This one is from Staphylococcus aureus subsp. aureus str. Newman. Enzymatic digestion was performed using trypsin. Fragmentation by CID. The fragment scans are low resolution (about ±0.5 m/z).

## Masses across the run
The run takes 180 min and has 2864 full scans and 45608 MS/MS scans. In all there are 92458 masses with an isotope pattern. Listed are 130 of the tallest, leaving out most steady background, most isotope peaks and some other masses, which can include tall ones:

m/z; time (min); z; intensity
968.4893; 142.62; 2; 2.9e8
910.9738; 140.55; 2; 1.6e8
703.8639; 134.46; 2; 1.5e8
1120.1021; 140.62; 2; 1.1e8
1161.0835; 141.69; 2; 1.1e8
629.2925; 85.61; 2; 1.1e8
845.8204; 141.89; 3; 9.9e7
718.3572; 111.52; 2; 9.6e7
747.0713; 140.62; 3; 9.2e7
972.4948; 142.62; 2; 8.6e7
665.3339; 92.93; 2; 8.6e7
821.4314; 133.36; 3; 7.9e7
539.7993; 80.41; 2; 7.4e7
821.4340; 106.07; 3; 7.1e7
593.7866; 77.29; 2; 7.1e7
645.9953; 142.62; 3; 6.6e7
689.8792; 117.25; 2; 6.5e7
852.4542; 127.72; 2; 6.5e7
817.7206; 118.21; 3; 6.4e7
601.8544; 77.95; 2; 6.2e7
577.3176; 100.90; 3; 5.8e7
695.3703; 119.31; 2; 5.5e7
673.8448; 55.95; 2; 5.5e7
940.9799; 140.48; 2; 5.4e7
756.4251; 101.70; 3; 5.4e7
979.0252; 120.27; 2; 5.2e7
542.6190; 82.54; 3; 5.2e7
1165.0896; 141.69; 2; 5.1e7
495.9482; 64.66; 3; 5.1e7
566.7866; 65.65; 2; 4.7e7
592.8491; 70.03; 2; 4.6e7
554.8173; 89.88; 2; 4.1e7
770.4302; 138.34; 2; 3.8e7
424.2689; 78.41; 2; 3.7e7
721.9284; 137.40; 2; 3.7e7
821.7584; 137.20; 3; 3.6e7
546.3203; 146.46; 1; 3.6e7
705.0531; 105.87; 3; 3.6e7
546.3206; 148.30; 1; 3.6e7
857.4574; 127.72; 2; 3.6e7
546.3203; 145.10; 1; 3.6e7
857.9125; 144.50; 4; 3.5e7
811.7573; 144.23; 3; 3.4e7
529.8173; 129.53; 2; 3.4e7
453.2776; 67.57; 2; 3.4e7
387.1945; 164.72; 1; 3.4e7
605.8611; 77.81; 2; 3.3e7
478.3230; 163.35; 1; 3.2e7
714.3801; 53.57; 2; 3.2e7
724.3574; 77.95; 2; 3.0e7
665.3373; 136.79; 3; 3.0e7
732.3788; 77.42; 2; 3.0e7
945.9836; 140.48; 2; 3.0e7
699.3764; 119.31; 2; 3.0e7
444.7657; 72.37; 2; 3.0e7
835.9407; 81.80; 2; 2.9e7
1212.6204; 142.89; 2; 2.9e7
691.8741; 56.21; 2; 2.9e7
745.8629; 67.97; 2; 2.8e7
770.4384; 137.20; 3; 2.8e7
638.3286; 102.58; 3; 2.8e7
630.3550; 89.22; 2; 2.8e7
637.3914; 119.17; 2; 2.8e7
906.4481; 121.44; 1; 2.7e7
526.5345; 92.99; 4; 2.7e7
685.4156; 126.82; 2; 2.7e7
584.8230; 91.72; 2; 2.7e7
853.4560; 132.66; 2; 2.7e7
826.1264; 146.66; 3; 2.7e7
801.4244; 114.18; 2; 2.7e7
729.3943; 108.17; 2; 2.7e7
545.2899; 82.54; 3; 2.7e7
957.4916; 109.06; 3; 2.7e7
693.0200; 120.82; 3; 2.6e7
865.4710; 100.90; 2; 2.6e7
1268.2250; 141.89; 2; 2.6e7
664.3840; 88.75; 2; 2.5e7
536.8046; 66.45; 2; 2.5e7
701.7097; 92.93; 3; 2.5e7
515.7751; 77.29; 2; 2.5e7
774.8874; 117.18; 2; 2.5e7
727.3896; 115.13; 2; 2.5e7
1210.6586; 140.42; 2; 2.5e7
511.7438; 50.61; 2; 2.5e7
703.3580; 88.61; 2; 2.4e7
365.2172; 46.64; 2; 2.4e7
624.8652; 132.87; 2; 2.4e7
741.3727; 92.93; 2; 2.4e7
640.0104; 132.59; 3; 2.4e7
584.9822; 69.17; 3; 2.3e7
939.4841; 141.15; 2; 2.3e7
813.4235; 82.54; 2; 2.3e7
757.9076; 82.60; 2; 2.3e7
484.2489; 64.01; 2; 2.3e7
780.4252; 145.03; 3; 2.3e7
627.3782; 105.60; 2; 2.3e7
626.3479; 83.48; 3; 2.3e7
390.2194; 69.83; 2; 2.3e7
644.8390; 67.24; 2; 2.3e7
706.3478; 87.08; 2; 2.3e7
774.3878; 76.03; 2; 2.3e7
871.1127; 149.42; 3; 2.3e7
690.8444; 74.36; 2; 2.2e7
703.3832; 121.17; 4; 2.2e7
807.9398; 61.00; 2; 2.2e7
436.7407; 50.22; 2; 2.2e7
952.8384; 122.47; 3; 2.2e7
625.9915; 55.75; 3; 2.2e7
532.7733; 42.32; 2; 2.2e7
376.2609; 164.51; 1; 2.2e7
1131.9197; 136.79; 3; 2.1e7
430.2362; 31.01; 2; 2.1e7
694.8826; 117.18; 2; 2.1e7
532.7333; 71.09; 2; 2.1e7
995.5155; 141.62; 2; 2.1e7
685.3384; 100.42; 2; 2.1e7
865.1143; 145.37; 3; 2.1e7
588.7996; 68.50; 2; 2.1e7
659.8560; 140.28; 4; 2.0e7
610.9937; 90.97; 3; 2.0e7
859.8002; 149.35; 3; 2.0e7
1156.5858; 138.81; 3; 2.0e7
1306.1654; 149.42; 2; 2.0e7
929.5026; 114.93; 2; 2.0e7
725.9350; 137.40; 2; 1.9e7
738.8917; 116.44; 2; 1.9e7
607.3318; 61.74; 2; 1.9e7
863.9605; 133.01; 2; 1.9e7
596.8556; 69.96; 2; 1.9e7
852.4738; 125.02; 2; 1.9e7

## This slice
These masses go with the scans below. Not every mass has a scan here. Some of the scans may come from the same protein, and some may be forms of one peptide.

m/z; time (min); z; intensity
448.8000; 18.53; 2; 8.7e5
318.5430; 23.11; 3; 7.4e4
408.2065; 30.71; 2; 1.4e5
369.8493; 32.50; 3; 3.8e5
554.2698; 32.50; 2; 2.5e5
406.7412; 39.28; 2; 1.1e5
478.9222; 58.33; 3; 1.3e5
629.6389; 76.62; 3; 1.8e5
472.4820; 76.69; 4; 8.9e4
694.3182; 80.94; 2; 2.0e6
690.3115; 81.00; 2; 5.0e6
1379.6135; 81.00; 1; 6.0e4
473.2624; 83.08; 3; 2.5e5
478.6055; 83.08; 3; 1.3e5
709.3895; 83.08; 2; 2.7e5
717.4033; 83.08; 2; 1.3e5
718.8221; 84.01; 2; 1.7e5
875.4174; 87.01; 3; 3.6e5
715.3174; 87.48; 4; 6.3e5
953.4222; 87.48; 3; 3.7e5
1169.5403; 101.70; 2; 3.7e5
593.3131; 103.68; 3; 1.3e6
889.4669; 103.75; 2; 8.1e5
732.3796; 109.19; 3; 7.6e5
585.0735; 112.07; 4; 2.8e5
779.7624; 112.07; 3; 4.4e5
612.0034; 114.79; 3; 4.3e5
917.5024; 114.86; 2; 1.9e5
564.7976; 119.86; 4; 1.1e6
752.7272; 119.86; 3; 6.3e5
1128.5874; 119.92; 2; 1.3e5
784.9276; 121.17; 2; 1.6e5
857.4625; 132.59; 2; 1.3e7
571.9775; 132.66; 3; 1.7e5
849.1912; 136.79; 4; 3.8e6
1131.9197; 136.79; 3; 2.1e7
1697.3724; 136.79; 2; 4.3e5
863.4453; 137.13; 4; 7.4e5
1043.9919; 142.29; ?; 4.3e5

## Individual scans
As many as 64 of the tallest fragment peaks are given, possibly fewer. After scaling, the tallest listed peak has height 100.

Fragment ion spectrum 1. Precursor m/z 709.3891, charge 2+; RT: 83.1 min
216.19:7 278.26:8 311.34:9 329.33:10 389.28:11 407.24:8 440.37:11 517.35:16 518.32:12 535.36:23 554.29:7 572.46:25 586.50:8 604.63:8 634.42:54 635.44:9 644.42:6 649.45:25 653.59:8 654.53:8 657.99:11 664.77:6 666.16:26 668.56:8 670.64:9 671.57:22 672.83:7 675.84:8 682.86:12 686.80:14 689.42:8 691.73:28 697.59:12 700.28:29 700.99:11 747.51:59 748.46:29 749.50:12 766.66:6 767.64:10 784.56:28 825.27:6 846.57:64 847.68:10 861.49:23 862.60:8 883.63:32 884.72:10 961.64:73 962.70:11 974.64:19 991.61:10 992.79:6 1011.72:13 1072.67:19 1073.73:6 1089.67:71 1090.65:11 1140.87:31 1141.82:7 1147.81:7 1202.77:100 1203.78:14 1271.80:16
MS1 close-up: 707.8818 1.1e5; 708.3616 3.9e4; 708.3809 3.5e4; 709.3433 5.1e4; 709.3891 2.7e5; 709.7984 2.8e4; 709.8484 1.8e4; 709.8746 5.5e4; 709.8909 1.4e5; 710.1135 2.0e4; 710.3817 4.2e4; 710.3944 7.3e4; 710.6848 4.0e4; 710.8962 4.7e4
Top hit: SKLQDVIVQEMK
Probability correct: 99%
From: NH(3)-dependent NAD(+) synthetase (nadE, A0A380EL27)
Fragment assignments: 216.19 b2, 278.26 y2, 311.34 b3-H2O, 329.33 b3, 389.28 y3-H2O, 407.24 y3, 440.37 b4-NH3, 517.35 y4-H2O, 535.36 y4, 554.29 b5-H2O, 572.46 b5, 634.42 y5, 635.44 y5 13C, 653.59 b6-H2O, 666.16 y11^2, 671.57 b6, 747.51 y6, 748.46 y6 13C, 766.66 b7-H2O, 784.56 b7, 846.57 y7, 847.68 y7 13C, 883.63 b8, 884.72 b8 13C, 961.64 y8, 962.70 y8 13C, 1011.72 b9, 1072.67 y9-NH3, 1073.73 y9-NH3 13C, 1089.67 y9, 1090.65 y9 13C, 1140.87 b10, 1141.82 b10 13C, 1202.77 y10, 1203.78 y10 13C, 1271.80 b11

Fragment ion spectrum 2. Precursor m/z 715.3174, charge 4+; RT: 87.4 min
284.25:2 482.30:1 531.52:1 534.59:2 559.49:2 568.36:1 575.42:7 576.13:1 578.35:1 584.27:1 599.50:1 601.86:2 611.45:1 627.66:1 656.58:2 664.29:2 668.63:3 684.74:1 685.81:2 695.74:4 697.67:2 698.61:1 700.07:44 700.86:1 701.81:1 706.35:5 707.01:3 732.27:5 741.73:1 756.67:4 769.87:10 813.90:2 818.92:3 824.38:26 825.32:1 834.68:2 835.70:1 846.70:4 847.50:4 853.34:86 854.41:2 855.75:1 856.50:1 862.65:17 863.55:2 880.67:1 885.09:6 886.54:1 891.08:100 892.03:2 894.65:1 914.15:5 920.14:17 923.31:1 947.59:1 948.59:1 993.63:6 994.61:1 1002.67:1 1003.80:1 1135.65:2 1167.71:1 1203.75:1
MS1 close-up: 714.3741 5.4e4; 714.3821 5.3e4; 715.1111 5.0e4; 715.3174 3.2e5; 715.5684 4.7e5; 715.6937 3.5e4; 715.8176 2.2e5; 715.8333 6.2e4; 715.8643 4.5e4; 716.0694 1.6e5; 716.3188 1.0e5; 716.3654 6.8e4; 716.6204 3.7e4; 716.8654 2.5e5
Top hit: TSLSYIAHFDPDAENESDENRYER
Probability correct: 99%
From: Citrate synthase (citZ, A0A0H3K8Z0)
Fragment assignments: 575.42 y14^3, 732.27 y18^3, 756.67 y12^2, 769.87 y19^3, 824.38 y20^3, 853.34 y21^3, 862.65 y14^2, 891.08 y22^3, 920.14 y15^2, 993.63 y16^2

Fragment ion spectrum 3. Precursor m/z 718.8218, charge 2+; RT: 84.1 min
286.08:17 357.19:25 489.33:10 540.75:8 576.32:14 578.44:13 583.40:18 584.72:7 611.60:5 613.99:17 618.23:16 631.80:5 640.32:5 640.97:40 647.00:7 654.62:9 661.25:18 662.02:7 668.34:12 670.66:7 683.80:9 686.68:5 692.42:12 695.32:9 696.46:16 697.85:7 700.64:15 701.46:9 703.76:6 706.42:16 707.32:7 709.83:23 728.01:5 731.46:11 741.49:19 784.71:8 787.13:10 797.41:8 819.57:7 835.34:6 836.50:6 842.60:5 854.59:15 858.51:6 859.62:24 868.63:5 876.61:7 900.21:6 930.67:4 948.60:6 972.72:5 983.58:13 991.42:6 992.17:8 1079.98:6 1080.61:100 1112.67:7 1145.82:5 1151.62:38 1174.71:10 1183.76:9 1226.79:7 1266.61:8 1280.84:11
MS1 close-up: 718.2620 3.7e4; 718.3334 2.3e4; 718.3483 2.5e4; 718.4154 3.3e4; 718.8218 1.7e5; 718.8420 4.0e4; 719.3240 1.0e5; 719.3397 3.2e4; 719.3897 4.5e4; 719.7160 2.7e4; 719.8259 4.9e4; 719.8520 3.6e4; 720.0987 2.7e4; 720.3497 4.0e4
Top hit: [Carbamidomethyl]-IDAPDAEDMQFK
Probability correct: 65%
From: Dihydrolipoyllysine-residue acetyltransferase component of pyruvate dehydrogenase complex (pdhC, Q59821), if the peptide is right
Fragment assignments: 286.08 b2, 357.19 b3, 540.75 y9^2, 576.32 y10^2, 640.32 b6, 668.34 y5, 709.83 prec-H2O^2, 797.41 y6, 868.63 y7, 983.58 y8, 1080.61 y9, 1151.62 y10, 1266.61 y11

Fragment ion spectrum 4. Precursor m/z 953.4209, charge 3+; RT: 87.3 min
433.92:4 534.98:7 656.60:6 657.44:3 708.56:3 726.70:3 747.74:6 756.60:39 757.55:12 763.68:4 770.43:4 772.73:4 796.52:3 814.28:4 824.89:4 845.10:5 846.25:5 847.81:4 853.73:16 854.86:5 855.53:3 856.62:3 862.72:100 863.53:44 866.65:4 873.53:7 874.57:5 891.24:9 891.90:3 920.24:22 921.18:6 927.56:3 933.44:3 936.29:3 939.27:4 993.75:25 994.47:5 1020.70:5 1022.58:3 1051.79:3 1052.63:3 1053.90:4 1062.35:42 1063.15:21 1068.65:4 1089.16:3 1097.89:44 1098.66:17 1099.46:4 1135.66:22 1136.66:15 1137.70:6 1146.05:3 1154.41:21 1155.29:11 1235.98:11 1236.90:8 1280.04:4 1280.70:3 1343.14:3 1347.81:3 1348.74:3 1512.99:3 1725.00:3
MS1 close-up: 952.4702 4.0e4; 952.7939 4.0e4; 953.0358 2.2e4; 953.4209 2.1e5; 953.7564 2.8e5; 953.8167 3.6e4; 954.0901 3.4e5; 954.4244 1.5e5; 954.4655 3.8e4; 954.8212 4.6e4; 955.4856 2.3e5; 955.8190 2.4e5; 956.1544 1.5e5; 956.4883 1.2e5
The same neutral mass as scan 2, in a different charge state and at about the same time. The peaks in common include that scan's y12^2, y14^2, y15^2 and y16^2.
Top hit: TSLSYIAHFDPDAENESDENRYER
Probability correct: 99%
From: Citrate synthase (citZ, A0A0H3K8Z0)
Fragment assignments: 433.92 y6^2, 756.60 y12^2, 855.53 b8-H2O, 862.72 y14^2, 873.53 b8, 920.24 y15^2, 993.75 y16^2, 1020.70 b9, 1062.35 y17^2, 1068.65 y8, 1097.89 y18^2, 1135.66 b10, 1136.66 b10 13C, 1154.41 y19^2, 1235.98 y20^2, 1347.81 b12, 1348.74 b12 13C

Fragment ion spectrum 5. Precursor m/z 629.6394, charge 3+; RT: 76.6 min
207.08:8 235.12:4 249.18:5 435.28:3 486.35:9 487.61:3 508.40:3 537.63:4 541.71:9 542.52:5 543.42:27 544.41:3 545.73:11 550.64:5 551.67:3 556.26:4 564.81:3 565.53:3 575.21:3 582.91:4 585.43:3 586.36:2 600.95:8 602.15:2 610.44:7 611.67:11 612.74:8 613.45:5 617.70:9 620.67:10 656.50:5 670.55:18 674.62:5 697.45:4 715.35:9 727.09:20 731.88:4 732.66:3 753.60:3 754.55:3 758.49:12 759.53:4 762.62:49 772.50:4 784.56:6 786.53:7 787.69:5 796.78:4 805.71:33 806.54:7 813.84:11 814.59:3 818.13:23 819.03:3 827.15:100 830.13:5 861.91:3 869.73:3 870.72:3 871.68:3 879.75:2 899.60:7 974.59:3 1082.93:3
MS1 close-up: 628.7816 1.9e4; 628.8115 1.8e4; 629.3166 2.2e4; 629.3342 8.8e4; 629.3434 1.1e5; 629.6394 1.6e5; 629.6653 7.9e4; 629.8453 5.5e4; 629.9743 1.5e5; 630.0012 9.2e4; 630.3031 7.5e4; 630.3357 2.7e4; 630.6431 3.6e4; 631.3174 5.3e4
Top hit: SFEAIDLHHNIYENGK
Probability correct: 99%
From: NH(3)-dependent NAD(+) synthetase (nadE, A0A380EL27)
Fragment assignments: 207.08 a2, 235.12 b2, 435.28 b4, 545.73 y14-H2O^3, 582.91 b10^2, 610.44 y5, 670.55 y11^2, 727.09 y12^2, 758.49 b7-H2O, 759.53 b7-H2O 13C, 762.62 y13^2, 818.13 y14-H2O^2, 827.15 y14^2, 974.59 y8

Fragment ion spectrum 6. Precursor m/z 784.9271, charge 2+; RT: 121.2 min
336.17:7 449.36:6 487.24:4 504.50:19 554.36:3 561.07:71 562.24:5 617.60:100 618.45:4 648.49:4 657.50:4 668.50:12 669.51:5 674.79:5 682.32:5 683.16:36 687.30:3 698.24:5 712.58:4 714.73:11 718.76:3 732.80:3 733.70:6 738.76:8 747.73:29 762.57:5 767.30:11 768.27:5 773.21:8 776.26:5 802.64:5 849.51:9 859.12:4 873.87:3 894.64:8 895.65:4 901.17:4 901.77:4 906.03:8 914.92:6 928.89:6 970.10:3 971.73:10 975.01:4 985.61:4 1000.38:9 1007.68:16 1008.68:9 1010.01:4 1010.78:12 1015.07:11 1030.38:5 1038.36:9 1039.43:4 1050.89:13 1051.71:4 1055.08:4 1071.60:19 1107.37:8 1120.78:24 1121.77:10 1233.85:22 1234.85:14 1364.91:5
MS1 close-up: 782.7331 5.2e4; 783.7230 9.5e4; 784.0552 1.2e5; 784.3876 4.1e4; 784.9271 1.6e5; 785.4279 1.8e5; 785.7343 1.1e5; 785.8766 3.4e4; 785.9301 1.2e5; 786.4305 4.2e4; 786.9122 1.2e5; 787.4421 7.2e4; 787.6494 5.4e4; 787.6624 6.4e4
Top hit: [Carbamidomethyl]-RLLNNPELLLMEG
Probability correct: 60%
From: Dihydrolipoyllysine-residue acetyltransferase component of pyruvate dehydrogenase complex (pdhC, Q59821), if the peptide is right
Fragment assignments: 336.17 y3, 449.36 y4, 504.50 b8^2, 554.36 b4, 561.07 b9^2, 617.60 b10^2, 657.50 y6-H2O, 668.50 b5, 669.51 b5 13C, 683.16 b11^2, 747.73 b12^2, 894.64 b7, 895.65 b7 13C, 1007.68 b8, 1008.68 b8 13C, 1120.78 b9, 1121.77 b9 13C, 1233.85 b10, 1234.85 b10 13C, 1364.91 b11

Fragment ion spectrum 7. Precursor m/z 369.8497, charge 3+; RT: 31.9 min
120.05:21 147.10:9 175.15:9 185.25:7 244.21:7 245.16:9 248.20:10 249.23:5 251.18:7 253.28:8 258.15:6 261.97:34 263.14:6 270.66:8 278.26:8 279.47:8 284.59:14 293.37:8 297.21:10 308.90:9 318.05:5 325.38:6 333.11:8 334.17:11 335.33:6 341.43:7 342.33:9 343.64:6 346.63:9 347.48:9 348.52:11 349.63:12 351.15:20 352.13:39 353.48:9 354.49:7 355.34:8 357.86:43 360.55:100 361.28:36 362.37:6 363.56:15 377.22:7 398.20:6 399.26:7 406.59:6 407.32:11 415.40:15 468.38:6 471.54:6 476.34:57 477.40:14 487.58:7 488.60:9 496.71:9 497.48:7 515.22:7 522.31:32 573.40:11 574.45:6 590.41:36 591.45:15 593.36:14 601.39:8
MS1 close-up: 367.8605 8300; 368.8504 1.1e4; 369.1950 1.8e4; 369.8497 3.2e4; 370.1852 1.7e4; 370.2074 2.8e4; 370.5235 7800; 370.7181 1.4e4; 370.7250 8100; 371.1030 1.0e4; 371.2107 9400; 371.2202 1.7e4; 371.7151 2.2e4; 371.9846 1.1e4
Top hit: DGKLTADEMK
Probability correct: 99%
From: Dihydrolipoyllysine-residue acetyltransferase component of pyruvate dehydrogenase complex (pdhC, Q59821)
Fragment assignments: 147.10 y1, 261.97 y4^2, 278.26 y2, 297.21 y5^2, 351.15 b7^2, 407.32 y3, 468.38 y8^2, 496.71 y9^2, 515.22 b5, 522.31 y4, 593.36 y5

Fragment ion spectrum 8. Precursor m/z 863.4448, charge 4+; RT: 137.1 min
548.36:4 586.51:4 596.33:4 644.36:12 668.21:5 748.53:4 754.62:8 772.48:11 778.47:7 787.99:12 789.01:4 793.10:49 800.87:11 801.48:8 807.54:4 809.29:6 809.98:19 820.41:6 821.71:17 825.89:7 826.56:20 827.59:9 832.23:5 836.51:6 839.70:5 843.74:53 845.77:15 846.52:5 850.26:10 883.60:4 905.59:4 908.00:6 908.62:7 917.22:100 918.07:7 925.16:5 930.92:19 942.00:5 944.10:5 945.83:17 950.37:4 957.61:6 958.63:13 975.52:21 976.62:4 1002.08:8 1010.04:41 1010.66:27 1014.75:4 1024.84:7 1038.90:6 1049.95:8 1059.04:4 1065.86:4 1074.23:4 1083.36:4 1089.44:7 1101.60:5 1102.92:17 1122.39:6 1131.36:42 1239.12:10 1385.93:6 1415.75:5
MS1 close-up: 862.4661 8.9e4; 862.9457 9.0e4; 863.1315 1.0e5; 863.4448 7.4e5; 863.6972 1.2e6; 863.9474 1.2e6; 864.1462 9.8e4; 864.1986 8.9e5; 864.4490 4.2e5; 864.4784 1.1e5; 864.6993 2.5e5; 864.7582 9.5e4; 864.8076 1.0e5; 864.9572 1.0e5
Top hit: [Carbamidomethyl]-GATC[Carbamidomethyl]TISNIGSAGGQWFTPVINHPEVAILGIGR
Probability correct: 55%
From: Dihydrolipoyllysine-residue acetyltransferase component of pyruvate dehydrogenase complex (pdhC, Q59821), if the peptide is right
Fragment assignments: 548.36 b5, 793.10 y15^2, 800.87 b16-H2O^2, 809.98 b16^2, 843.74 y16^2, 883.60 b17^2, 917.22 y17^2, 930.92 y27^3, 975.52 b9, 976.62 b9 13C, 1010.04 y18^2, 1074.23 y19^2, 1102.92 y20^2, 1131.36 y21^2, 1239.12 y24^2

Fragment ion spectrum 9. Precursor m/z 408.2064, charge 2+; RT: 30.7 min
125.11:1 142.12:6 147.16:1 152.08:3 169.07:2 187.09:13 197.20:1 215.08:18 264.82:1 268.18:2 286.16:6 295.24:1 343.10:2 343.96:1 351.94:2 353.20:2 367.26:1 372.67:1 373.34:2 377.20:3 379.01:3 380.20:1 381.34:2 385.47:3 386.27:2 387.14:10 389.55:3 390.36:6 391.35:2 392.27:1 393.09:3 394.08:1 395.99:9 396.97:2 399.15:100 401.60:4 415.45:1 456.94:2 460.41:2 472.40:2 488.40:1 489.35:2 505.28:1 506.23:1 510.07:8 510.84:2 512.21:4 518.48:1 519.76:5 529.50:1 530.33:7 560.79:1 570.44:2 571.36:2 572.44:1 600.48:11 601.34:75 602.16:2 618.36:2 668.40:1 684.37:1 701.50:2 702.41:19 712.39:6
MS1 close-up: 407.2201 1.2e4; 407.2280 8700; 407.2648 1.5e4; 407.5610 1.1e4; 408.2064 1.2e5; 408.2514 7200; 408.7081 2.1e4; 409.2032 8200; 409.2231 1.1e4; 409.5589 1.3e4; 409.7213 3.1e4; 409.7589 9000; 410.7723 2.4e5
Top hit: LTADEMK[Label:13C(6)15N(2)]
Probability correct: 98%
From: Dihydrolipoyllysine-residue acetyltransferase component of pyruvate dehydrogenase complex (pdhC, Q59821)
Fragment assignments: 187.09 a2, 215.08 b2, 373.34 a4, 399.15 prec-H2O^2, 601.34 y5, 602.16 y5 13C, 702.41 y6

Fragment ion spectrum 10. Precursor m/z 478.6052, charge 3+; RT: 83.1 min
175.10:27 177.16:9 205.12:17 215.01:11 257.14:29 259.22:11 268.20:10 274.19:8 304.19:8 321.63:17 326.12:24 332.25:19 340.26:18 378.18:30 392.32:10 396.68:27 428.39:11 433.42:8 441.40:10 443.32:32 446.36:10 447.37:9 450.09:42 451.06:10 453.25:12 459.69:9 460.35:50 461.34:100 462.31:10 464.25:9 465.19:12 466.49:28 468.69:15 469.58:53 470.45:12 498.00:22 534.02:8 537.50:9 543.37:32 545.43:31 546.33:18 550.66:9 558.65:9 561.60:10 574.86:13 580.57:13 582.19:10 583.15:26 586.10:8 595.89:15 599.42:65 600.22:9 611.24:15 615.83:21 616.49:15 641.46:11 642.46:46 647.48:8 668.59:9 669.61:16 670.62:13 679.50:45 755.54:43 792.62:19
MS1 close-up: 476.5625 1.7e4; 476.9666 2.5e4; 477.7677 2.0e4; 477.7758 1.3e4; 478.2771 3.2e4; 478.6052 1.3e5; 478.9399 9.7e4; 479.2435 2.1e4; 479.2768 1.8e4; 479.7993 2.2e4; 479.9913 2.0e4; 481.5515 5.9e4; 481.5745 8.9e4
Top hit: SK[Label:13C(6)15N(2)]LQDVIVQEMK[Label:13C(6)15N(2)]
Probability correct: 99%
From: NH(3)-dependent NAD(+) synthetase (nadE, A0A380EL27)
Fragment assignments: 340.26 b6^2, 378.18 y6^2, 446.36 b8^2, 450.09 y11^3, 543.37 y4, 574.86 b10^2, 642.46 y5, 679.50 b6, 755.54 y6, 792.62 b7

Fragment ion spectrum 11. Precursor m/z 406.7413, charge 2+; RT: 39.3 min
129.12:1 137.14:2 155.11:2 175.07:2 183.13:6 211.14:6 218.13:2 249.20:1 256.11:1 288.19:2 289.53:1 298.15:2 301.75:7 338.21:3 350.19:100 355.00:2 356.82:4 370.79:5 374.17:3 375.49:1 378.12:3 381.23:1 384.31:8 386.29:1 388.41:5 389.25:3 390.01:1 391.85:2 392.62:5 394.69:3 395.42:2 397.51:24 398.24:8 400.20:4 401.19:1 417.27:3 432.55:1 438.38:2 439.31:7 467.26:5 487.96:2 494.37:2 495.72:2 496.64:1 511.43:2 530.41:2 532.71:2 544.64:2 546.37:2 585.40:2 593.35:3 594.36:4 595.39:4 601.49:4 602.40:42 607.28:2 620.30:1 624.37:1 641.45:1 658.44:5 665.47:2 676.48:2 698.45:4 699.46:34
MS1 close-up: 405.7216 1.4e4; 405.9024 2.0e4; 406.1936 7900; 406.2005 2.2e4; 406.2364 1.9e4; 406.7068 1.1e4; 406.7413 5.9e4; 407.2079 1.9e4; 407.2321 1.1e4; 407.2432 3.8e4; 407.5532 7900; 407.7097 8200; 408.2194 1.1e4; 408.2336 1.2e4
Top hit: LPYGVQK[Label:13C(6)15N(2)]
Probability correct: 99%
From: NH(3)-dependent NAD(+) synthetase (nadE, A0A380EL27)
Fragment assignments: 183.13 a2, 211.14 b2, 301.75 y5^2, 350.19 y6^2, 374.17 b3, 397.51 prec-H2O^2, 439.31 y4, 530.41 b5, 602.40 y5, 658.44 b6, 699.46 y6

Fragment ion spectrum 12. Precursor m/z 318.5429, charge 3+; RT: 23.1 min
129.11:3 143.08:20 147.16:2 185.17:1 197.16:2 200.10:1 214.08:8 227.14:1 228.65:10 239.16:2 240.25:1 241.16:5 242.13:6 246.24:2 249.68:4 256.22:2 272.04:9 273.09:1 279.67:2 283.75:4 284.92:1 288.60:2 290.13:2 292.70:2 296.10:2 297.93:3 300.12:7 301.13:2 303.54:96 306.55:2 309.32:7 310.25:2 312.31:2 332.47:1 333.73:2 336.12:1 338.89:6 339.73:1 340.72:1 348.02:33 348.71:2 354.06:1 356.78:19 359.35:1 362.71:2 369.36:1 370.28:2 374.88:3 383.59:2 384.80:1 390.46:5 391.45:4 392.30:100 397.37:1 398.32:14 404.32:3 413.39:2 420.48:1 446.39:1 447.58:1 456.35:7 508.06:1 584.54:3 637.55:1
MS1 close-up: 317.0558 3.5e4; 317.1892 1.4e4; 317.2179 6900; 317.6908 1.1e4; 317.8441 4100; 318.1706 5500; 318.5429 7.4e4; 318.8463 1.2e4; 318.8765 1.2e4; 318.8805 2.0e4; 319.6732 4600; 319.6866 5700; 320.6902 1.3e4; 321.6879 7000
Top hit: [Carbamidomethyl]-IAQKPIVK
Probability correct: 70%
From: Dihydrolipoyllysine-residue acetyltransferase component of pyruvate dehydrogenase complex (pdhC, Q59821), if the peptide is right
Fragment assignments: 129.11 y1-H2O, 143.08 a1, 214.08 a2, 228.65 y4^2, 242.13 b2, 249.68 b4^2, 292.70 y5^2, 356.78 y6^2, 392.30 y7^2, 404.32 b7^2, 456.35 y4, 584.54 y5

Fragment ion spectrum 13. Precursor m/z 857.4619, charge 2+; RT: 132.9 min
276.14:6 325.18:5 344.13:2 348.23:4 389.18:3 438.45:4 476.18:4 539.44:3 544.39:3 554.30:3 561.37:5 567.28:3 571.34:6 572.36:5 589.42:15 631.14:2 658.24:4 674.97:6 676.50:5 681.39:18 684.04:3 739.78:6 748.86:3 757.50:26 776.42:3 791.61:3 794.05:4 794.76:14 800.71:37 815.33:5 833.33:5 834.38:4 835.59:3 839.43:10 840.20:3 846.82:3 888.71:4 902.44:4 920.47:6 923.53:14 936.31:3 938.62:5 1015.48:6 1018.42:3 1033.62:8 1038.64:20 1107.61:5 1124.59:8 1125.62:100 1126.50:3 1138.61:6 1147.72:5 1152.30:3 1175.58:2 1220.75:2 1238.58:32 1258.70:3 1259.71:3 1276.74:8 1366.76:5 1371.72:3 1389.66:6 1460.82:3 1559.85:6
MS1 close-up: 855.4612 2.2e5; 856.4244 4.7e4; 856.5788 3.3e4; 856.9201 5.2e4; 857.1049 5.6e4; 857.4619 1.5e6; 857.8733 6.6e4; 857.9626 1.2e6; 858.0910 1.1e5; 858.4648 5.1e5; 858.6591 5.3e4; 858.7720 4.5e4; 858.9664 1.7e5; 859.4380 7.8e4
Top hit: SIFQISDEINELAVK[Label:13C(6)15N(2)]
Probability correct: 99%
From: Dihydrolipoyllysine-residue acetyltransferase component of pyruvate dehydrogenase complex (pdhC, Q59821)
Fragment assignments: 325.18 y3, 348.23 b3, 438.45 y4, 476.18 b4, 561.37 a5, 567.28 y5, 571.34 b5-H2O, 589.42 b5, 676.50 b6, 681.39 y6, 684.04 y12^2, 757.50 y13^2, 776.42 y7-H2O, 794.76 y7, 902.44 b8-H2O, 920.47 b8, 923.53 y8, 1015.48 b9-H2O, 1033.62 b9, 1038.64 y9, 1107.61 y10-H2O, 1125.62 y10, 1126.50 y10 13C, 1147.72 b10, 1220.75 y11-H2O, 1238.58 y11, 1258.70 b11-H2O, 1276.74 b11, 1366.76 y12, 1371.72 b12-H2O, 1389.66 b12, 1460.82 b13, 1559.85 b14

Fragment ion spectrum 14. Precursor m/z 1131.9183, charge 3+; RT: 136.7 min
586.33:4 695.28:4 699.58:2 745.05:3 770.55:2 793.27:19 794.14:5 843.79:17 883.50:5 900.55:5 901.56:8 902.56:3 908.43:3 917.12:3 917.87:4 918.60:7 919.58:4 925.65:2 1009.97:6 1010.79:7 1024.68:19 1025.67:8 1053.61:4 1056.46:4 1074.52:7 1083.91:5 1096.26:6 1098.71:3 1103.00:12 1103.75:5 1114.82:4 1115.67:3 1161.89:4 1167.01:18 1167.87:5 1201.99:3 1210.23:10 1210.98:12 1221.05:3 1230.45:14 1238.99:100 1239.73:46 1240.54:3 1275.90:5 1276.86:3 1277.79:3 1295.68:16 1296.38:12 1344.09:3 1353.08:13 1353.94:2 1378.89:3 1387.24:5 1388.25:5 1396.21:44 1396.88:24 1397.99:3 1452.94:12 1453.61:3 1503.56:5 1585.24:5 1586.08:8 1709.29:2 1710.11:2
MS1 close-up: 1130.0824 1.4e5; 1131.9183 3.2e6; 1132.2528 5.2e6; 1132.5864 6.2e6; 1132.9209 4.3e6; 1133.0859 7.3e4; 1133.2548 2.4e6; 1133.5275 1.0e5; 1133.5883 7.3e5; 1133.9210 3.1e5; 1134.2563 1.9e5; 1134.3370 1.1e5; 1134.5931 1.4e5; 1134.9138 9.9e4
Top hit: GATC[Carbamidomethyl]TISNIGSAGGQWFTPVINHPEVAILGIGR
Probability correct: 99%
From: Dihydrolipoyllysine-residue acetyltransferase component of pyruvate dehydrogenase complex (pdhC, Q59821)
Fragment assignments: 586.33 b6-H2O, 699.58 y7, 793.27 y15^2, 843.79 y16^2, 917.12 y17^2, 918.60 b9, 919.58 b9 13C, 1009.97 y18^2, 1024.68 y10, 1025.67 y10 13C, 1103.00 y20^2, 1167.01 y22^2, 1210.23 y23^2, 1230.45 b14-NH3 or y24-NH3^2, 1238.99 y24^2, 1275.90 y12, 1276.86 y12 13C, 1295.68 y25^2, 1396.21 y27^2

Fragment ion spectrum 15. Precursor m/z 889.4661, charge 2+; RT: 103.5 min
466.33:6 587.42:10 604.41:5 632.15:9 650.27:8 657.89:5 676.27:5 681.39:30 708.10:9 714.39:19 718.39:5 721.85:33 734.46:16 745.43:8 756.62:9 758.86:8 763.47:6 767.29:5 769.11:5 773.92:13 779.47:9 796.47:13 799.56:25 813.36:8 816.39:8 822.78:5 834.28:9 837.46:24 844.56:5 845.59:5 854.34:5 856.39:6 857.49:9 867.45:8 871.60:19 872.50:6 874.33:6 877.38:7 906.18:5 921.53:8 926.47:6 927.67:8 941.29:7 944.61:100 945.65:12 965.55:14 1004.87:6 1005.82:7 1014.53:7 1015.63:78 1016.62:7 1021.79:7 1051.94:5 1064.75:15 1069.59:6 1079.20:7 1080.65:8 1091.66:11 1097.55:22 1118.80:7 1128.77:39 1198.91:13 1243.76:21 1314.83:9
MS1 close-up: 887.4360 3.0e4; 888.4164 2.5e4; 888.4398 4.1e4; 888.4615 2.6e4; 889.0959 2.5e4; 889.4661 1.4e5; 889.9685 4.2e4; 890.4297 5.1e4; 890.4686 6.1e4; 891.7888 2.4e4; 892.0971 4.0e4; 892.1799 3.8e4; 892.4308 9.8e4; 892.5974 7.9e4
Top hit: YGDGAADIAPIFGLNKR
Probability correct: 99%
From: NH(3)-dependent NAD(+) synthetase (nadE, A0A380EL27)
Fragment assignments: 587.42 y5, 650.27 b7, 657.89 y12^2, 721.85 y14^2, 734.46 y6, 745.43 b8-H2O, 763.47 b8, 779.47 y15^2, 816.39 b9-H2O, 834.28 b9, 927.67 y8-NH3, 944.61 y8, 945.65 y8 13C, 1015.63 y9, 1128.77 y10, 1243.76 y11, 1314.83 y12

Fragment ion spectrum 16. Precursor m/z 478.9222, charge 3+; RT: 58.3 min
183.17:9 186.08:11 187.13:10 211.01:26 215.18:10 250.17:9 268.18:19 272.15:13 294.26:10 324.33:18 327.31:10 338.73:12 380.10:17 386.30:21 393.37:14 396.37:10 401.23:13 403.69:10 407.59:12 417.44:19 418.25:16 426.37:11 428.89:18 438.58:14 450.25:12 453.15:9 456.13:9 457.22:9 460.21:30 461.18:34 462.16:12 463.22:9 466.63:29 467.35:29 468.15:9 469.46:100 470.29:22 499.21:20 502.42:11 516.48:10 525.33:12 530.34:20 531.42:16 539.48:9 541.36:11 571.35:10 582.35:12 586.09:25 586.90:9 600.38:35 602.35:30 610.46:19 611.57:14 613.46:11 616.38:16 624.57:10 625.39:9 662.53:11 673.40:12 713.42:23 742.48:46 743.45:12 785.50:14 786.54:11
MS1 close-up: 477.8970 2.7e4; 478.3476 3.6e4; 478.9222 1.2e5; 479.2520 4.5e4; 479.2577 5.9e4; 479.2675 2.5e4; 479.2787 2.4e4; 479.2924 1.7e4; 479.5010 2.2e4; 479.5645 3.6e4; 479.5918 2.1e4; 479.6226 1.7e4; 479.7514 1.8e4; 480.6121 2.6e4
Top hit: GKLNQYMTLNPR
Probability correct: 99%
From: Citrate synthase (citZ, A0A0H3K8Z0)
Fragment assignments: 186.08 b2, 272.15 y2, 386.30 y3, 499.21 y4, 525.33 b9^2, 541.36 b5, 582.35 b10^2 or y5-H2O, 600.38 y5

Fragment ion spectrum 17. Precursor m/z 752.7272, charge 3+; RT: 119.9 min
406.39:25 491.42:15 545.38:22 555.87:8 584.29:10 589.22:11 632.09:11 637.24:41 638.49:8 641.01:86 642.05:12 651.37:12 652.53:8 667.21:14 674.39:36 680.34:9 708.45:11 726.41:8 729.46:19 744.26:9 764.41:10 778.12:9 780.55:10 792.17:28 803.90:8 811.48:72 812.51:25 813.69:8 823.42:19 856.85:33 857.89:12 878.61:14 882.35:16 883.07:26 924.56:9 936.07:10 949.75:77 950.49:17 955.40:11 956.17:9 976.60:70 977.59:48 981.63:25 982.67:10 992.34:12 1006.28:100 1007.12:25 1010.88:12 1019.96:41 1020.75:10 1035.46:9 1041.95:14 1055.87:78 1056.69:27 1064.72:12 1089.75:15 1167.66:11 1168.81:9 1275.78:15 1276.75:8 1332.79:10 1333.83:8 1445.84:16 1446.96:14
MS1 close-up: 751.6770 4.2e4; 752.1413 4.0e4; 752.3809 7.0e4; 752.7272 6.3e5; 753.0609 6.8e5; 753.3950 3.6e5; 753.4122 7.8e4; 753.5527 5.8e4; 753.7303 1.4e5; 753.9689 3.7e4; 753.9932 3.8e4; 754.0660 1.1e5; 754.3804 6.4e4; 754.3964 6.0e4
Top hit: AFEFRLPDIGEGIHEGEIVK
Probability correct: 99%
From: Dihydrolipoyllysine-residue acetyltransferase component of pyruvate dehydrogenase complex (pdhC, Q59821)
Fragment assignments: 406.39 y7^2, 491.42 y9^2, 545.38 y5, 555.87 y10^2, 584.29 y11^2, 637.24 y17^3, 638.49 b11^2, 641.01 y12^2, 651.37 b5, 667.21 b12^2, 674.39 y6, 729.46 y19^3, 764.41 b6, 792.17 b14^2, 811.48 y7, 812.51 y7 13C, 856.85 b15^2, 924.56 y8, 949.75 b17^2, 955.40 y17^2, 976.60 b8, 977.59 b8 13C, 981.63 y9, 982.67 y9 13C, 1006.28 b18^2, 1019.96 y18^2, 1055.87 b19^2, 1089.75 b9, 1167.66 y11, 1168.81 y11 13C, 1275.78 b11, 1276.75 b11 13C, 1332.79 b12, 1333.83 b12 13C, 1445.84 b13, 1446.96 b13 13C

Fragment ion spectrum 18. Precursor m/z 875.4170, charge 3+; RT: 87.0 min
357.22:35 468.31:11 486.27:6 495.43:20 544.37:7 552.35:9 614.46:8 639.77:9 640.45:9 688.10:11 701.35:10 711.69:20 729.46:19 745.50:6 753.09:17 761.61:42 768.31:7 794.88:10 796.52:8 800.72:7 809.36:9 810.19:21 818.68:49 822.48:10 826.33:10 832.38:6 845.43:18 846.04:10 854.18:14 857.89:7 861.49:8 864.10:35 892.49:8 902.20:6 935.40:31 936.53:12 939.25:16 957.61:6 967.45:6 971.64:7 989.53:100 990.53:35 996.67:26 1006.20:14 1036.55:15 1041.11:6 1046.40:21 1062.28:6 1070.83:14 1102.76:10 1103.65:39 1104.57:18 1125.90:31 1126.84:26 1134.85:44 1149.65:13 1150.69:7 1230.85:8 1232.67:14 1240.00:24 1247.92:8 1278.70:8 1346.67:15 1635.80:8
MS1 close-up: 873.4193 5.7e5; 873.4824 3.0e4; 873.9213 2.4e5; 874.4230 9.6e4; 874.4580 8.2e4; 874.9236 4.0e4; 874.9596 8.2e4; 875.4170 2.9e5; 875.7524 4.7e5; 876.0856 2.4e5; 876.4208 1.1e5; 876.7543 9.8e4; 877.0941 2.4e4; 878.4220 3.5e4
Top hit: TGKAEGDYITLENENPYDEQPLK
Probability correct: 99%
From: NH(3)-dependent NAD(+) synthetase (nadE, A0A380EL27)
Fragment assignments: 357.22 y3, 468.31 y4-NH3 or b9^2, 495.43 y8^2, 544.37 b6, 552.35 y9^2, 614.46 y5, 639.77 b12^2, 688.10 b13-H2O^2, 729.46 y6, 761.61 b14^2, 794.88 y13^2, 809.36 b15-H2O^2, 818.68 b15^2, 822.48 b8, 845.43 y14^2, 857.89 b16-H2O^2, 892.49 y7, 902.20 y15^2, 935.40 b9, 936.53 b9 13C, 971.64 y8-H2O, 989.53 y8, 990.53 y8 13C, 1006.20 b18^2, 1036.55 b10, 1041.11 y17^2, 1070.83 b19^2, 1103.65 y9, 1104.57 y9 13C, 1134.85 b20^2, 1149.65 b11, 1150.69 b11 13C, 1230.85 b22-H2O^2, 1232.67 y10, 1240.00 b22^2, 1278.70 b12, 1346.67 y11, 1635.80 b15

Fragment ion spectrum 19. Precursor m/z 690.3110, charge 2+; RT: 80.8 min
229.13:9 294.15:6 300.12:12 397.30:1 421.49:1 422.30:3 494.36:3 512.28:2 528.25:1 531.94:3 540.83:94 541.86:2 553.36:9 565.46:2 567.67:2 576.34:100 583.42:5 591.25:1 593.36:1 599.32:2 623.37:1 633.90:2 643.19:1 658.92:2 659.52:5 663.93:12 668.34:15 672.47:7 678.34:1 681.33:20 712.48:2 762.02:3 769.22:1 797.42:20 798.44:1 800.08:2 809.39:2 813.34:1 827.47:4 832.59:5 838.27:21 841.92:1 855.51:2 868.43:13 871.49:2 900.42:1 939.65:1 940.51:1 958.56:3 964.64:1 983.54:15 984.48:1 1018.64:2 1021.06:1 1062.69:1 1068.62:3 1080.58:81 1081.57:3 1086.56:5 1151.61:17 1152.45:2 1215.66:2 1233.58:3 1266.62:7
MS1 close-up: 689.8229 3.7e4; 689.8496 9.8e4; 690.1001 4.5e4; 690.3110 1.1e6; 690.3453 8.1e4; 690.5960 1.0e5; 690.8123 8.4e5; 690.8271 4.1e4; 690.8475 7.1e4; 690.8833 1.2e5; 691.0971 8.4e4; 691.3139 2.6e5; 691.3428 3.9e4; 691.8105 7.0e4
Top hit: IDAPDAEDMQFK
Probability correct: 99%
From: Dihydrolipoyllysine-residue acetyltransferase component of pyruvate dehydrogenase complex (pdhC, Q59821)
Fragment assignments: 229.13 b2, 294.15 y2, 300.12 b3, 422.30 y3, 494.36 b5-H2O, 512.28 b5, 531.94 y9-H2O^2, 540.83 y9^2, 553.36 y4, 576.34 y10^2, 583.42 b6, 668.34 y5, 681.33 prec-H2O^2, 797.42 y6, 798.44 y6 13C, 827.47 b8, 868.43 y7, 958.56 b9, 983.54 y8, 984.48 y8 13C, 1068.62 b10-H2O, 1080.58 y9, 1081.57 y9 13C, 1086.56 b10, 1151.61 y10, 1152.45 y10 13C, 1233.58 b11, 1266.62 y11

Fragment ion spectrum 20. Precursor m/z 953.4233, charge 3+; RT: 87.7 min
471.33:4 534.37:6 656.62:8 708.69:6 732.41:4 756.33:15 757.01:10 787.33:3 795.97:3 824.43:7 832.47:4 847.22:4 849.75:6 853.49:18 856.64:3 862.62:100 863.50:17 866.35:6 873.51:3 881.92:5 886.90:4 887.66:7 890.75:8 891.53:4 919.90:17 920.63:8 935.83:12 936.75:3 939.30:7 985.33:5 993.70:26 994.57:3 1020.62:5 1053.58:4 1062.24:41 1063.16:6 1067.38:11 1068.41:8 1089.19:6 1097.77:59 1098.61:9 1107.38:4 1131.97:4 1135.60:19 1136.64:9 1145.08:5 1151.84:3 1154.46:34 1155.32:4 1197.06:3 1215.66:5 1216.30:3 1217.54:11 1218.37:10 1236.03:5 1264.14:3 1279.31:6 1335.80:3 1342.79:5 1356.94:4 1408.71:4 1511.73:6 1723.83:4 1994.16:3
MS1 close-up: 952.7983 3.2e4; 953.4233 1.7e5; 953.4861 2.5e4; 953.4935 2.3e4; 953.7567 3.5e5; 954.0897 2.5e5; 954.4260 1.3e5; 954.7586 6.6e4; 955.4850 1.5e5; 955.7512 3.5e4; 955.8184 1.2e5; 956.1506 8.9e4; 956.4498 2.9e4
The same precursor as scan 4 and at about the same time. Recurring here: scan 4's b9, b10, y12^2, y14^2, y16^2, y17^2, y18^2 and y19^2.
Top hit: TSLSYIAHFDPDAENESDENRYER
Probability correct: 99%
From: Citrate synthase (citZ, A0A0H3K8Z0)
Fragment assignments: 534.37 b5-H2O, 756.33 y12^2, 853.49 y14-H2O^2 or y21^3, 862.62 y14^2, 866.35 y6, 873.51 b8, 886.90 b16-H2O^2, 919.90 y15^2 or y23^3, 993.70 y16^2, 1020.62 b9, 1062.24 y17^2, 1097.77 y18^2, 1135.60 b10, 1136.64 b10 13C, 1145.08 y19-H2O^2, 1154.46 y19^2, 1279.31 y21^2, 1335.80 y22^2, 1342.79 b23^2, 1511.73 y12, 1723.83 y14

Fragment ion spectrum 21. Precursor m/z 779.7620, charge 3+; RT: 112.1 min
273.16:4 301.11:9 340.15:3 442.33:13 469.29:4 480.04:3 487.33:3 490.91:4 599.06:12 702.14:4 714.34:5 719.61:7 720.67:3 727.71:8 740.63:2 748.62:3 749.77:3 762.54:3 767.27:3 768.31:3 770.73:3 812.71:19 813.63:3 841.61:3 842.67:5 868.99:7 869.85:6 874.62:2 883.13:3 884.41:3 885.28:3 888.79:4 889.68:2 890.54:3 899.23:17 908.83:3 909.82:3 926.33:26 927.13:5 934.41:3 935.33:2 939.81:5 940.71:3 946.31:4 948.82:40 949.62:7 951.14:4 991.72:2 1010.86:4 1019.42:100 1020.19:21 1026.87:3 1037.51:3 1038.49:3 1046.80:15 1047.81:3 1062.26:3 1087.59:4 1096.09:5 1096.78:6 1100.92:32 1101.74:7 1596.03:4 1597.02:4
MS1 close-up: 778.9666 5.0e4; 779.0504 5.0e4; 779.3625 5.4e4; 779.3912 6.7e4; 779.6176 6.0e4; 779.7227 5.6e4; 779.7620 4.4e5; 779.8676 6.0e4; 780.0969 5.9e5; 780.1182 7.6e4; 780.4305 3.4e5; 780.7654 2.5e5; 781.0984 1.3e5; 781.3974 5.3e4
Top hit: HYWNIGIAADTDRGLLVPVVK
Probability correct: 99%
From: Dihydrolipoyllysine-residue acetyltransferase component of pyruvate dehydrogenase complex (pdhC, Q59821)
Fragment assignments: 273.16 a2, 301.11 b2, 442.33 y4, 487.33 b3, 490.91 y9^2, 599.06 y11^2, 714.34 b5, 727.71 y14^2, 812.71 y16^2, 842.67 b15^2, 868.99 y17^2, 884.41 b7, 899.23 b16^2, 926.33 y18^2, 948.82 b17^2, 1019.42 y19^2, 1046.80 b19^2, 1096.09 b20^2, 1100.92 y20^2

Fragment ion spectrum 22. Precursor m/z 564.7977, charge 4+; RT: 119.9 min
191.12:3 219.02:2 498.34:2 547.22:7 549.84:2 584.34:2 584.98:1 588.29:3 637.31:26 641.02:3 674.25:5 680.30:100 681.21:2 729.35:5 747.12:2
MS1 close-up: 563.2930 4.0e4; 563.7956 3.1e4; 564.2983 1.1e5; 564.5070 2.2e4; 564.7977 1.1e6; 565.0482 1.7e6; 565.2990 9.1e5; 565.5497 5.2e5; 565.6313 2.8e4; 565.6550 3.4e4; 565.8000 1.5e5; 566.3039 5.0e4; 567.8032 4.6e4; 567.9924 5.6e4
Same neutral mass as scan 17, at another charge and at about the same time. The peaks in common include that scan's y12^2, y17^3 and y19^3.
Top hit: AFEFRLPDIGEGIHEGEIVK
Probability correct: 90%
From: Dihydrolipoyllysine-residue acetyltransferase component of pyruvate dehydrogenase complex (pdhC, Q59821)
Fragment assignments: 191.12 a2, 219.02 b2, 498.34 y14^3, 588.29 y16^3, 637.31 y17^3, 641.02 y12^2, 680.30 y18^3, 729.35 y19^3, 747.12 y14^2

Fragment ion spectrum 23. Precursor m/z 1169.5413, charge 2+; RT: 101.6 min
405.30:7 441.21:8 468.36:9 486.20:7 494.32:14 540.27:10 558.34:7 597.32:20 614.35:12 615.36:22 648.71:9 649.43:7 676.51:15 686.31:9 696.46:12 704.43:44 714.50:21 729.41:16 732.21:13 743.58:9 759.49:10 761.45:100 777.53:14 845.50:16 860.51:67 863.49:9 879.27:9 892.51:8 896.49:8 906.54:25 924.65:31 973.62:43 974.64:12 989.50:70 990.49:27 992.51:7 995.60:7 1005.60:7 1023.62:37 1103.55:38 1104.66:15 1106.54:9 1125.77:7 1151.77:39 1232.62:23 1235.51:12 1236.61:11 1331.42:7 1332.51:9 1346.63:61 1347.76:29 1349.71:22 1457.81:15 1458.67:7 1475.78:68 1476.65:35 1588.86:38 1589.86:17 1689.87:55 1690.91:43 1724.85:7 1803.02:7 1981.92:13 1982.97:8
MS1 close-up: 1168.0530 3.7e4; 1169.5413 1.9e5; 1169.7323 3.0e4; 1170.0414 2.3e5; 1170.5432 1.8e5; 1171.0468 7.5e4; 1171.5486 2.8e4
Relative to scan 18, the neutral mass is about 286.16 Da lighter. Shared peaks include that scan's y5, y6, y7, y8, y9, y10 and y11. Shifted by that mass: that scan's b9 to 649.43 (b6 here), b11 to 863.49 (b8 here), b12 to 992.51 (b9 here), b15 to 1349.71 (b12 here).
Top hit: AEGDYITLENENPYDEQPLK
Probability correct: 99%
From: NH(3)-dependent NAD(+) synthetase (nadE, A0A380EL27)
Fragment assignments: 468.36 y4-NH3, 597.32 y5-NH3, 614.35 y5, 649.43 b6, 729.41 y6, 732.21 b7-H2O, 845.50 b8-H2O or y14^2, 863.49 b8, 892.51 y7, 989.50 y8, 990.49 y8 13C, 992.51 b9, 1103.55 y9, 1104.66 y9 13C, 1106.54 b10, 1232.62 y10, 1235.51 b11, 1236.61 b11 13C, 1332.51 b12-NH3, 1346.63 y11, 1347.76 y11 13C, 1349.71 b12, 1475.78 y12, 1476.65 y12 13C, 1588.86 y13, 1589.86 y13 13C, 1689.87 y14, 1690.91 y14 13C, 1724.85 b15, 1803.02 y15, 1981.92 b17, 1982.97 b17 13C

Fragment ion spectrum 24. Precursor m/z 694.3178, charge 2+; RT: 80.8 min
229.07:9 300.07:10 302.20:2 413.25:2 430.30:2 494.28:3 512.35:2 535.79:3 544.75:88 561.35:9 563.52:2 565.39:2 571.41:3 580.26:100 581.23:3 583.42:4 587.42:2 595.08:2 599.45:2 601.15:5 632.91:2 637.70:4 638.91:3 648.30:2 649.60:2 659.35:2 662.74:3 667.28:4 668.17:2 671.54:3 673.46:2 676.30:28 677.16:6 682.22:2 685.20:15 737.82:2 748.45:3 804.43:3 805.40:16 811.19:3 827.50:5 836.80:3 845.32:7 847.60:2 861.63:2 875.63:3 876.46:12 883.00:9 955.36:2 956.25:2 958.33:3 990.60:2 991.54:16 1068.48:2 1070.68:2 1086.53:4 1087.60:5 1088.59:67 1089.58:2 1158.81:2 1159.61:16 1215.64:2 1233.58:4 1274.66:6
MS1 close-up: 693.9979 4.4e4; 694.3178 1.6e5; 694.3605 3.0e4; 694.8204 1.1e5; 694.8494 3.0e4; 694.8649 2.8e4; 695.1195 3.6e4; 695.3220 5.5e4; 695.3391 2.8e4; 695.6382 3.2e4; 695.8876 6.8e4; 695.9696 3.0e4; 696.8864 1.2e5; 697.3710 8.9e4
Relative to scan 19, this peptide measures about 8.01 Da heavier. The peaks in common include scan 19's b2, b3, b5, b6, b8, b9, b10 and b11. Shifted by that mass: that scan's y2 to 302.20, y3 to 430.30, y4 to 561.35, y5 to 676.30, y6 to 805.40.
Top hit: IDAPDAEDMQFK[Label:13C(6)15N(2)]
Probability correct: 99%
From: Dihydrolipoyllysine-residue acetyltransferase component of pyruvate dehydrogenase complex (pdhC, Q59821)
Fragment assignments: 229.07 b2, 300.07 b3, 302.20 y2, 413.25 y3-NH3, 430.30 y3, 494.28 b5-H2O, 512.35 b5, 544.75 y9^2, 561.35 y4, 565.39 b6-H2O, 580.26 y10^2, 583.42 b6, 659.35 y5-NH3, 676.30 y5, 677.16 y5 13C, 685.20 prec-H2O^2, 805.40 y6, 827.50 b8, 876.46 y7, 958.33 b9, 991.54 y8, 1068.48 b10-H2O, 1086.53 b10, 1088.59 y9, 1089.58 y9 13C, 1159.61 y10, 1215.64 b11-H2O, 1233.58 b11, 1274.66 y11

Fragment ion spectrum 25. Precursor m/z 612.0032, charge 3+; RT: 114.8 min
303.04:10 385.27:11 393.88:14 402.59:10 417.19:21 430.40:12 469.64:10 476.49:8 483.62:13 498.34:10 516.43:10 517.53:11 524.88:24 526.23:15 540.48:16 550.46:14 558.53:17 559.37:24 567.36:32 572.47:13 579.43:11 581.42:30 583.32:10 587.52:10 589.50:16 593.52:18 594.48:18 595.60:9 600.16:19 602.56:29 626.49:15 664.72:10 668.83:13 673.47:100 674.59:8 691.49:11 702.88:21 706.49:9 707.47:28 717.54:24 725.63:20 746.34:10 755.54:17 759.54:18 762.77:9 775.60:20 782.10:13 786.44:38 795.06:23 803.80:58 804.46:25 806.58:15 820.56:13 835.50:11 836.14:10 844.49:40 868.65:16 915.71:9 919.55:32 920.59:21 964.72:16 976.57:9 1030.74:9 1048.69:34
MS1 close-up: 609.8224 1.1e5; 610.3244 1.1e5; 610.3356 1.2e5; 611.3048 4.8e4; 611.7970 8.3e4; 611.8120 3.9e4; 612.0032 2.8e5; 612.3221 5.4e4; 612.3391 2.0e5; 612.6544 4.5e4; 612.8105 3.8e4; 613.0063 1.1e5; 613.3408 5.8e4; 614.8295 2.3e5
Top hit: KSIFQISDEINELAVK
Probability correct: 99%
From: Dihydrolipoyllysine-residue acetyltransferase component of pyruvate dehydrogenase complex (pdhC, Q59821)
Fragment assignments: 430.40 y4, 476.49 b4, 524.88 b9^2, 559.37 y5 or y10^2, 581.42 b10^2, 673.47 y6, 674.59 y6 13C, 702.88 b12^2, 717.54 b6, 759.54 b13^2, 786.44 y7, 795.06 b14^2, 804.46 b7, 844.49 b15^2, 915.71 y8, 919.55 b8, 920.59 b8 13C, 1030.74 y9, 1048.69 b9

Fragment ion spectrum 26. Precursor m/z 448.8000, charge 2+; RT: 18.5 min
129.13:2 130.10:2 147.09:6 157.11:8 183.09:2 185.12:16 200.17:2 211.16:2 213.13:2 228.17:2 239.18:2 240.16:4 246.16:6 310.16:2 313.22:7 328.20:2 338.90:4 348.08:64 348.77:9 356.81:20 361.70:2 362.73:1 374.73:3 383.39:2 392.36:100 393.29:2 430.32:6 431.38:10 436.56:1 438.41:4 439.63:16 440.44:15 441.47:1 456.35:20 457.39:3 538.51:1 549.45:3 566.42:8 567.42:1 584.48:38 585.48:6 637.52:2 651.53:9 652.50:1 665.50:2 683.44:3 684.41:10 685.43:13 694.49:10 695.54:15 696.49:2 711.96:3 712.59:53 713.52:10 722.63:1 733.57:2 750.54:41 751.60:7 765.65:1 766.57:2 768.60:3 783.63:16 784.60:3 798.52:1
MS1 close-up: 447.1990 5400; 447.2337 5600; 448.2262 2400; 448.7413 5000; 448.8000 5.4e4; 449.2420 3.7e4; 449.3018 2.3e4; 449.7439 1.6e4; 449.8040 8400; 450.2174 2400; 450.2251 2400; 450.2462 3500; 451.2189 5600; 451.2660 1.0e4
Top hit: IAQKPIVK
Probability correct: 99%
From: Dihydrolipoyllysine-residue acetyltransferase component of pyruvate dehydrogenase complex (pdhC, Q59821)
Fragment assignments: 129.13 y1-H2O, 147.09 y1, 157.11 a2, 185.12 b2, 246.16 y2, 313.22 b3, 356.81 y6^2, 392.36 y7^2, 438.41 y4-H2O, 456.35 y4, 457.39 y4 13C, 566.42 y5-H2O, 584.48 y5, 585.48 y5 13C, 651.53 b6, 652.50 b6 13C, 694.49 y6-H2O, 695.54 y6-NH3, 696.49 y6-NH3 13C, 712.59 y6, 713.52 y6 13C, 733.57 b7-NH3, 750.54 b7, 751.60 b7 13C, 766.57 y7-NH3, 783.63 y7, 784.60 y7 13C

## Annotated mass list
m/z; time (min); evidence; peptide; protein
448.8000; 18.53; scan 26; IAQKPIVK; pdhC
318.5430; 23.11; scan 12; [Carbamidomethyl]-IAQKPIVK (uncertain); pdhC, if the peptide is right
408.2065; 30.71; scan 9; LTADEMK[Label:13C(6)15N(2)]; pdhC
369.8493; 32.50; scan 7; DGKLTADEMK; pdhC
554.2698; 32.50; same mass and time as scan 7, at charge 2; DGKLTADEMK; pdhC
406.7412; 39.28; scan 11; LPYGVQK[Label:13C(6)15N(2)]; nadE
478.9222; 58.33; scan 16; GKLNQYMTLNPR; citZ
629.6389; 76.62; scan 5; SFEAIDLHHNIYENGK; nadE
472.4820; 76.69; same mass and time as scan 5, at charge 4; SFEAIDLHHNIYENGK; nadE
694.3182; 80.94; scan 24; IDAPDAEDMQFK[Label:13C(6)15N(2)]; pdhC
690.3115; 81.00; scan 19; IDAPDAEDMQFK; pdhC
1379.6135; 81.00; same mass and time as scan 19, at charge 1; IDAPDAEDMQFK; pdhC
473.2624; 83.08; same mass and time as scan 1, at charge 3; SKLQDVIVQEMK; nadE
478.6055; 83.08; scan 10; SK[Label:13C(6)15N(2)]LQDVIVQEMK[Label:13C(6)15N(2)]; nadE
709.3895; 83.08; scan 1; SKLQDVIVQEMK; nadE
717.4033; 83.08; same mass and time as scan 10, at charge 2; SK[Label:13C(6)15N(2)]LQDVIVQEMK[Label:13C(6)15N(2)]; nadE
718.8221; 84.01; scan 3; [Carbamidomethyl]-IDAPDAEDMQFK (uncertain); pdhC, if the peptide is right
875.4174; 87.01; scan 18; TGKAEGDYITLENENPYDEQPLK; nadE
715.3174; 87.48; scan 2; TSLSYIAHFDPDAENESDENRYER; citZ
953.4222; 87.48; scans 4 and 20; TSLSYIAHFDPDAENESDENRYER; citZ
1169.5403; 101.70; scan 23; AEGDYITLENENPYDEQPLK; nadE
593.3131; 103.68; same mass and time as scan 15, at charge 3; YGDGAADIAPIFGLNKR; nadE
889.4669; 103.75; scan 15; YGDGAADIAPIFGLNKR; nadE
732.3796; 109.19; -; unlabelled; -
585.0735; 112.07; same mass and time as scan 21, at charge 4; HYWNIGIAADTDRGLLVPVVK; pdhC
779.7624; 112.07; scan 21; HYWNIGIAADTDRGLLVPVVK; pdhC
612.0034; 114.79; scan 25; KSIFQISDEINELAVK; pdhC
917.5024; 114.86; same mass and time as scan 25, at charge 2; KSIFQISDEINELAVK; pdhC
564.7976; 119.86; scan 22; AFEFRLPDIGEGIHEGEIVK; pdhC
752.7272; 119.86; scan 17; AFEFRLPDIGEGIHEGEIVK; pdhC
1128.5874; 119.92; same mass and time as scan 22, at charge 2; AFEFRLPDIGEGIHEGEIVK; pdhC
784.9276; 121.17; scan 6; [Carbamidomethyl]-RLLNNPELLLMEG (uncertain); pdhC, if the peptide is right
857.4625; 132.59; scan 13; SIFQISDEINELAVK[Label:13C(6)15N(2)]; pdhC
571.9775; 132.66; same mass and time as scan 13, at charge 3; SIFQISDEINELAVK[Label:13C(6)15N(2)]; pdhC
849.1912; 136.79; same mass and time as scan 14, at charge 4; GATC[Carbamidomethyl]TISNIGSAGGQWFTPVINHPEVAILGIGR; pdhC
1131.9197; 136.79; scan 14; GATC[Carbamidomethyl]TISNIGSAGGQWFTPVINHPEVAILGIGR; pdhC
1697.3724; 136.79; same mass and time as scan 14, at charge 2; GATC[Carbamidomethyl]TISNIGSAGGQWFTPVINHPEVAILGIGR; pdhC
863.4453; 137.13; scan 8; [Carbamidomethyl]-GATC[Carbamidomethyl]TISNIGSAGGQWFTPVINHPEVAILGIGR (uncertain); pdhC, if the peptide is right
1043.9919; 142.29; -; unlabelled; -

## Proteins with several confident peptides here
- Scans 1, 5, 10, 11, 15, 18 and 23: 6 peptides of NH(3)-dependent NAD(+) synthetase (nadE, A0A380EL27). These scans cover residues 272-294, 309-324, 390-401, 470-476 and 561-577 of its 661 residues.
- Scans 2, 4, 16 and 20: 2 peptides of Citrate synthase (citZ, A0A0H3K8Z0). These scans cover residues 65-76 and 97-120 of its 373 residues.
- Scans 7, 9, 13, 14, 17, 19, 21, 22, 24, 25 and 26: 9 peptides of Dihydrolipoyllysine-residue acetyltransferase component of pyruvate dehydrogenase complex (pdhC, Q59821). These scans cover residues 2-21, 76-87, 290-310, 315-330 and 333-383 of its 430 residues. Scans 3, 6, 8 and 12 may belong here too.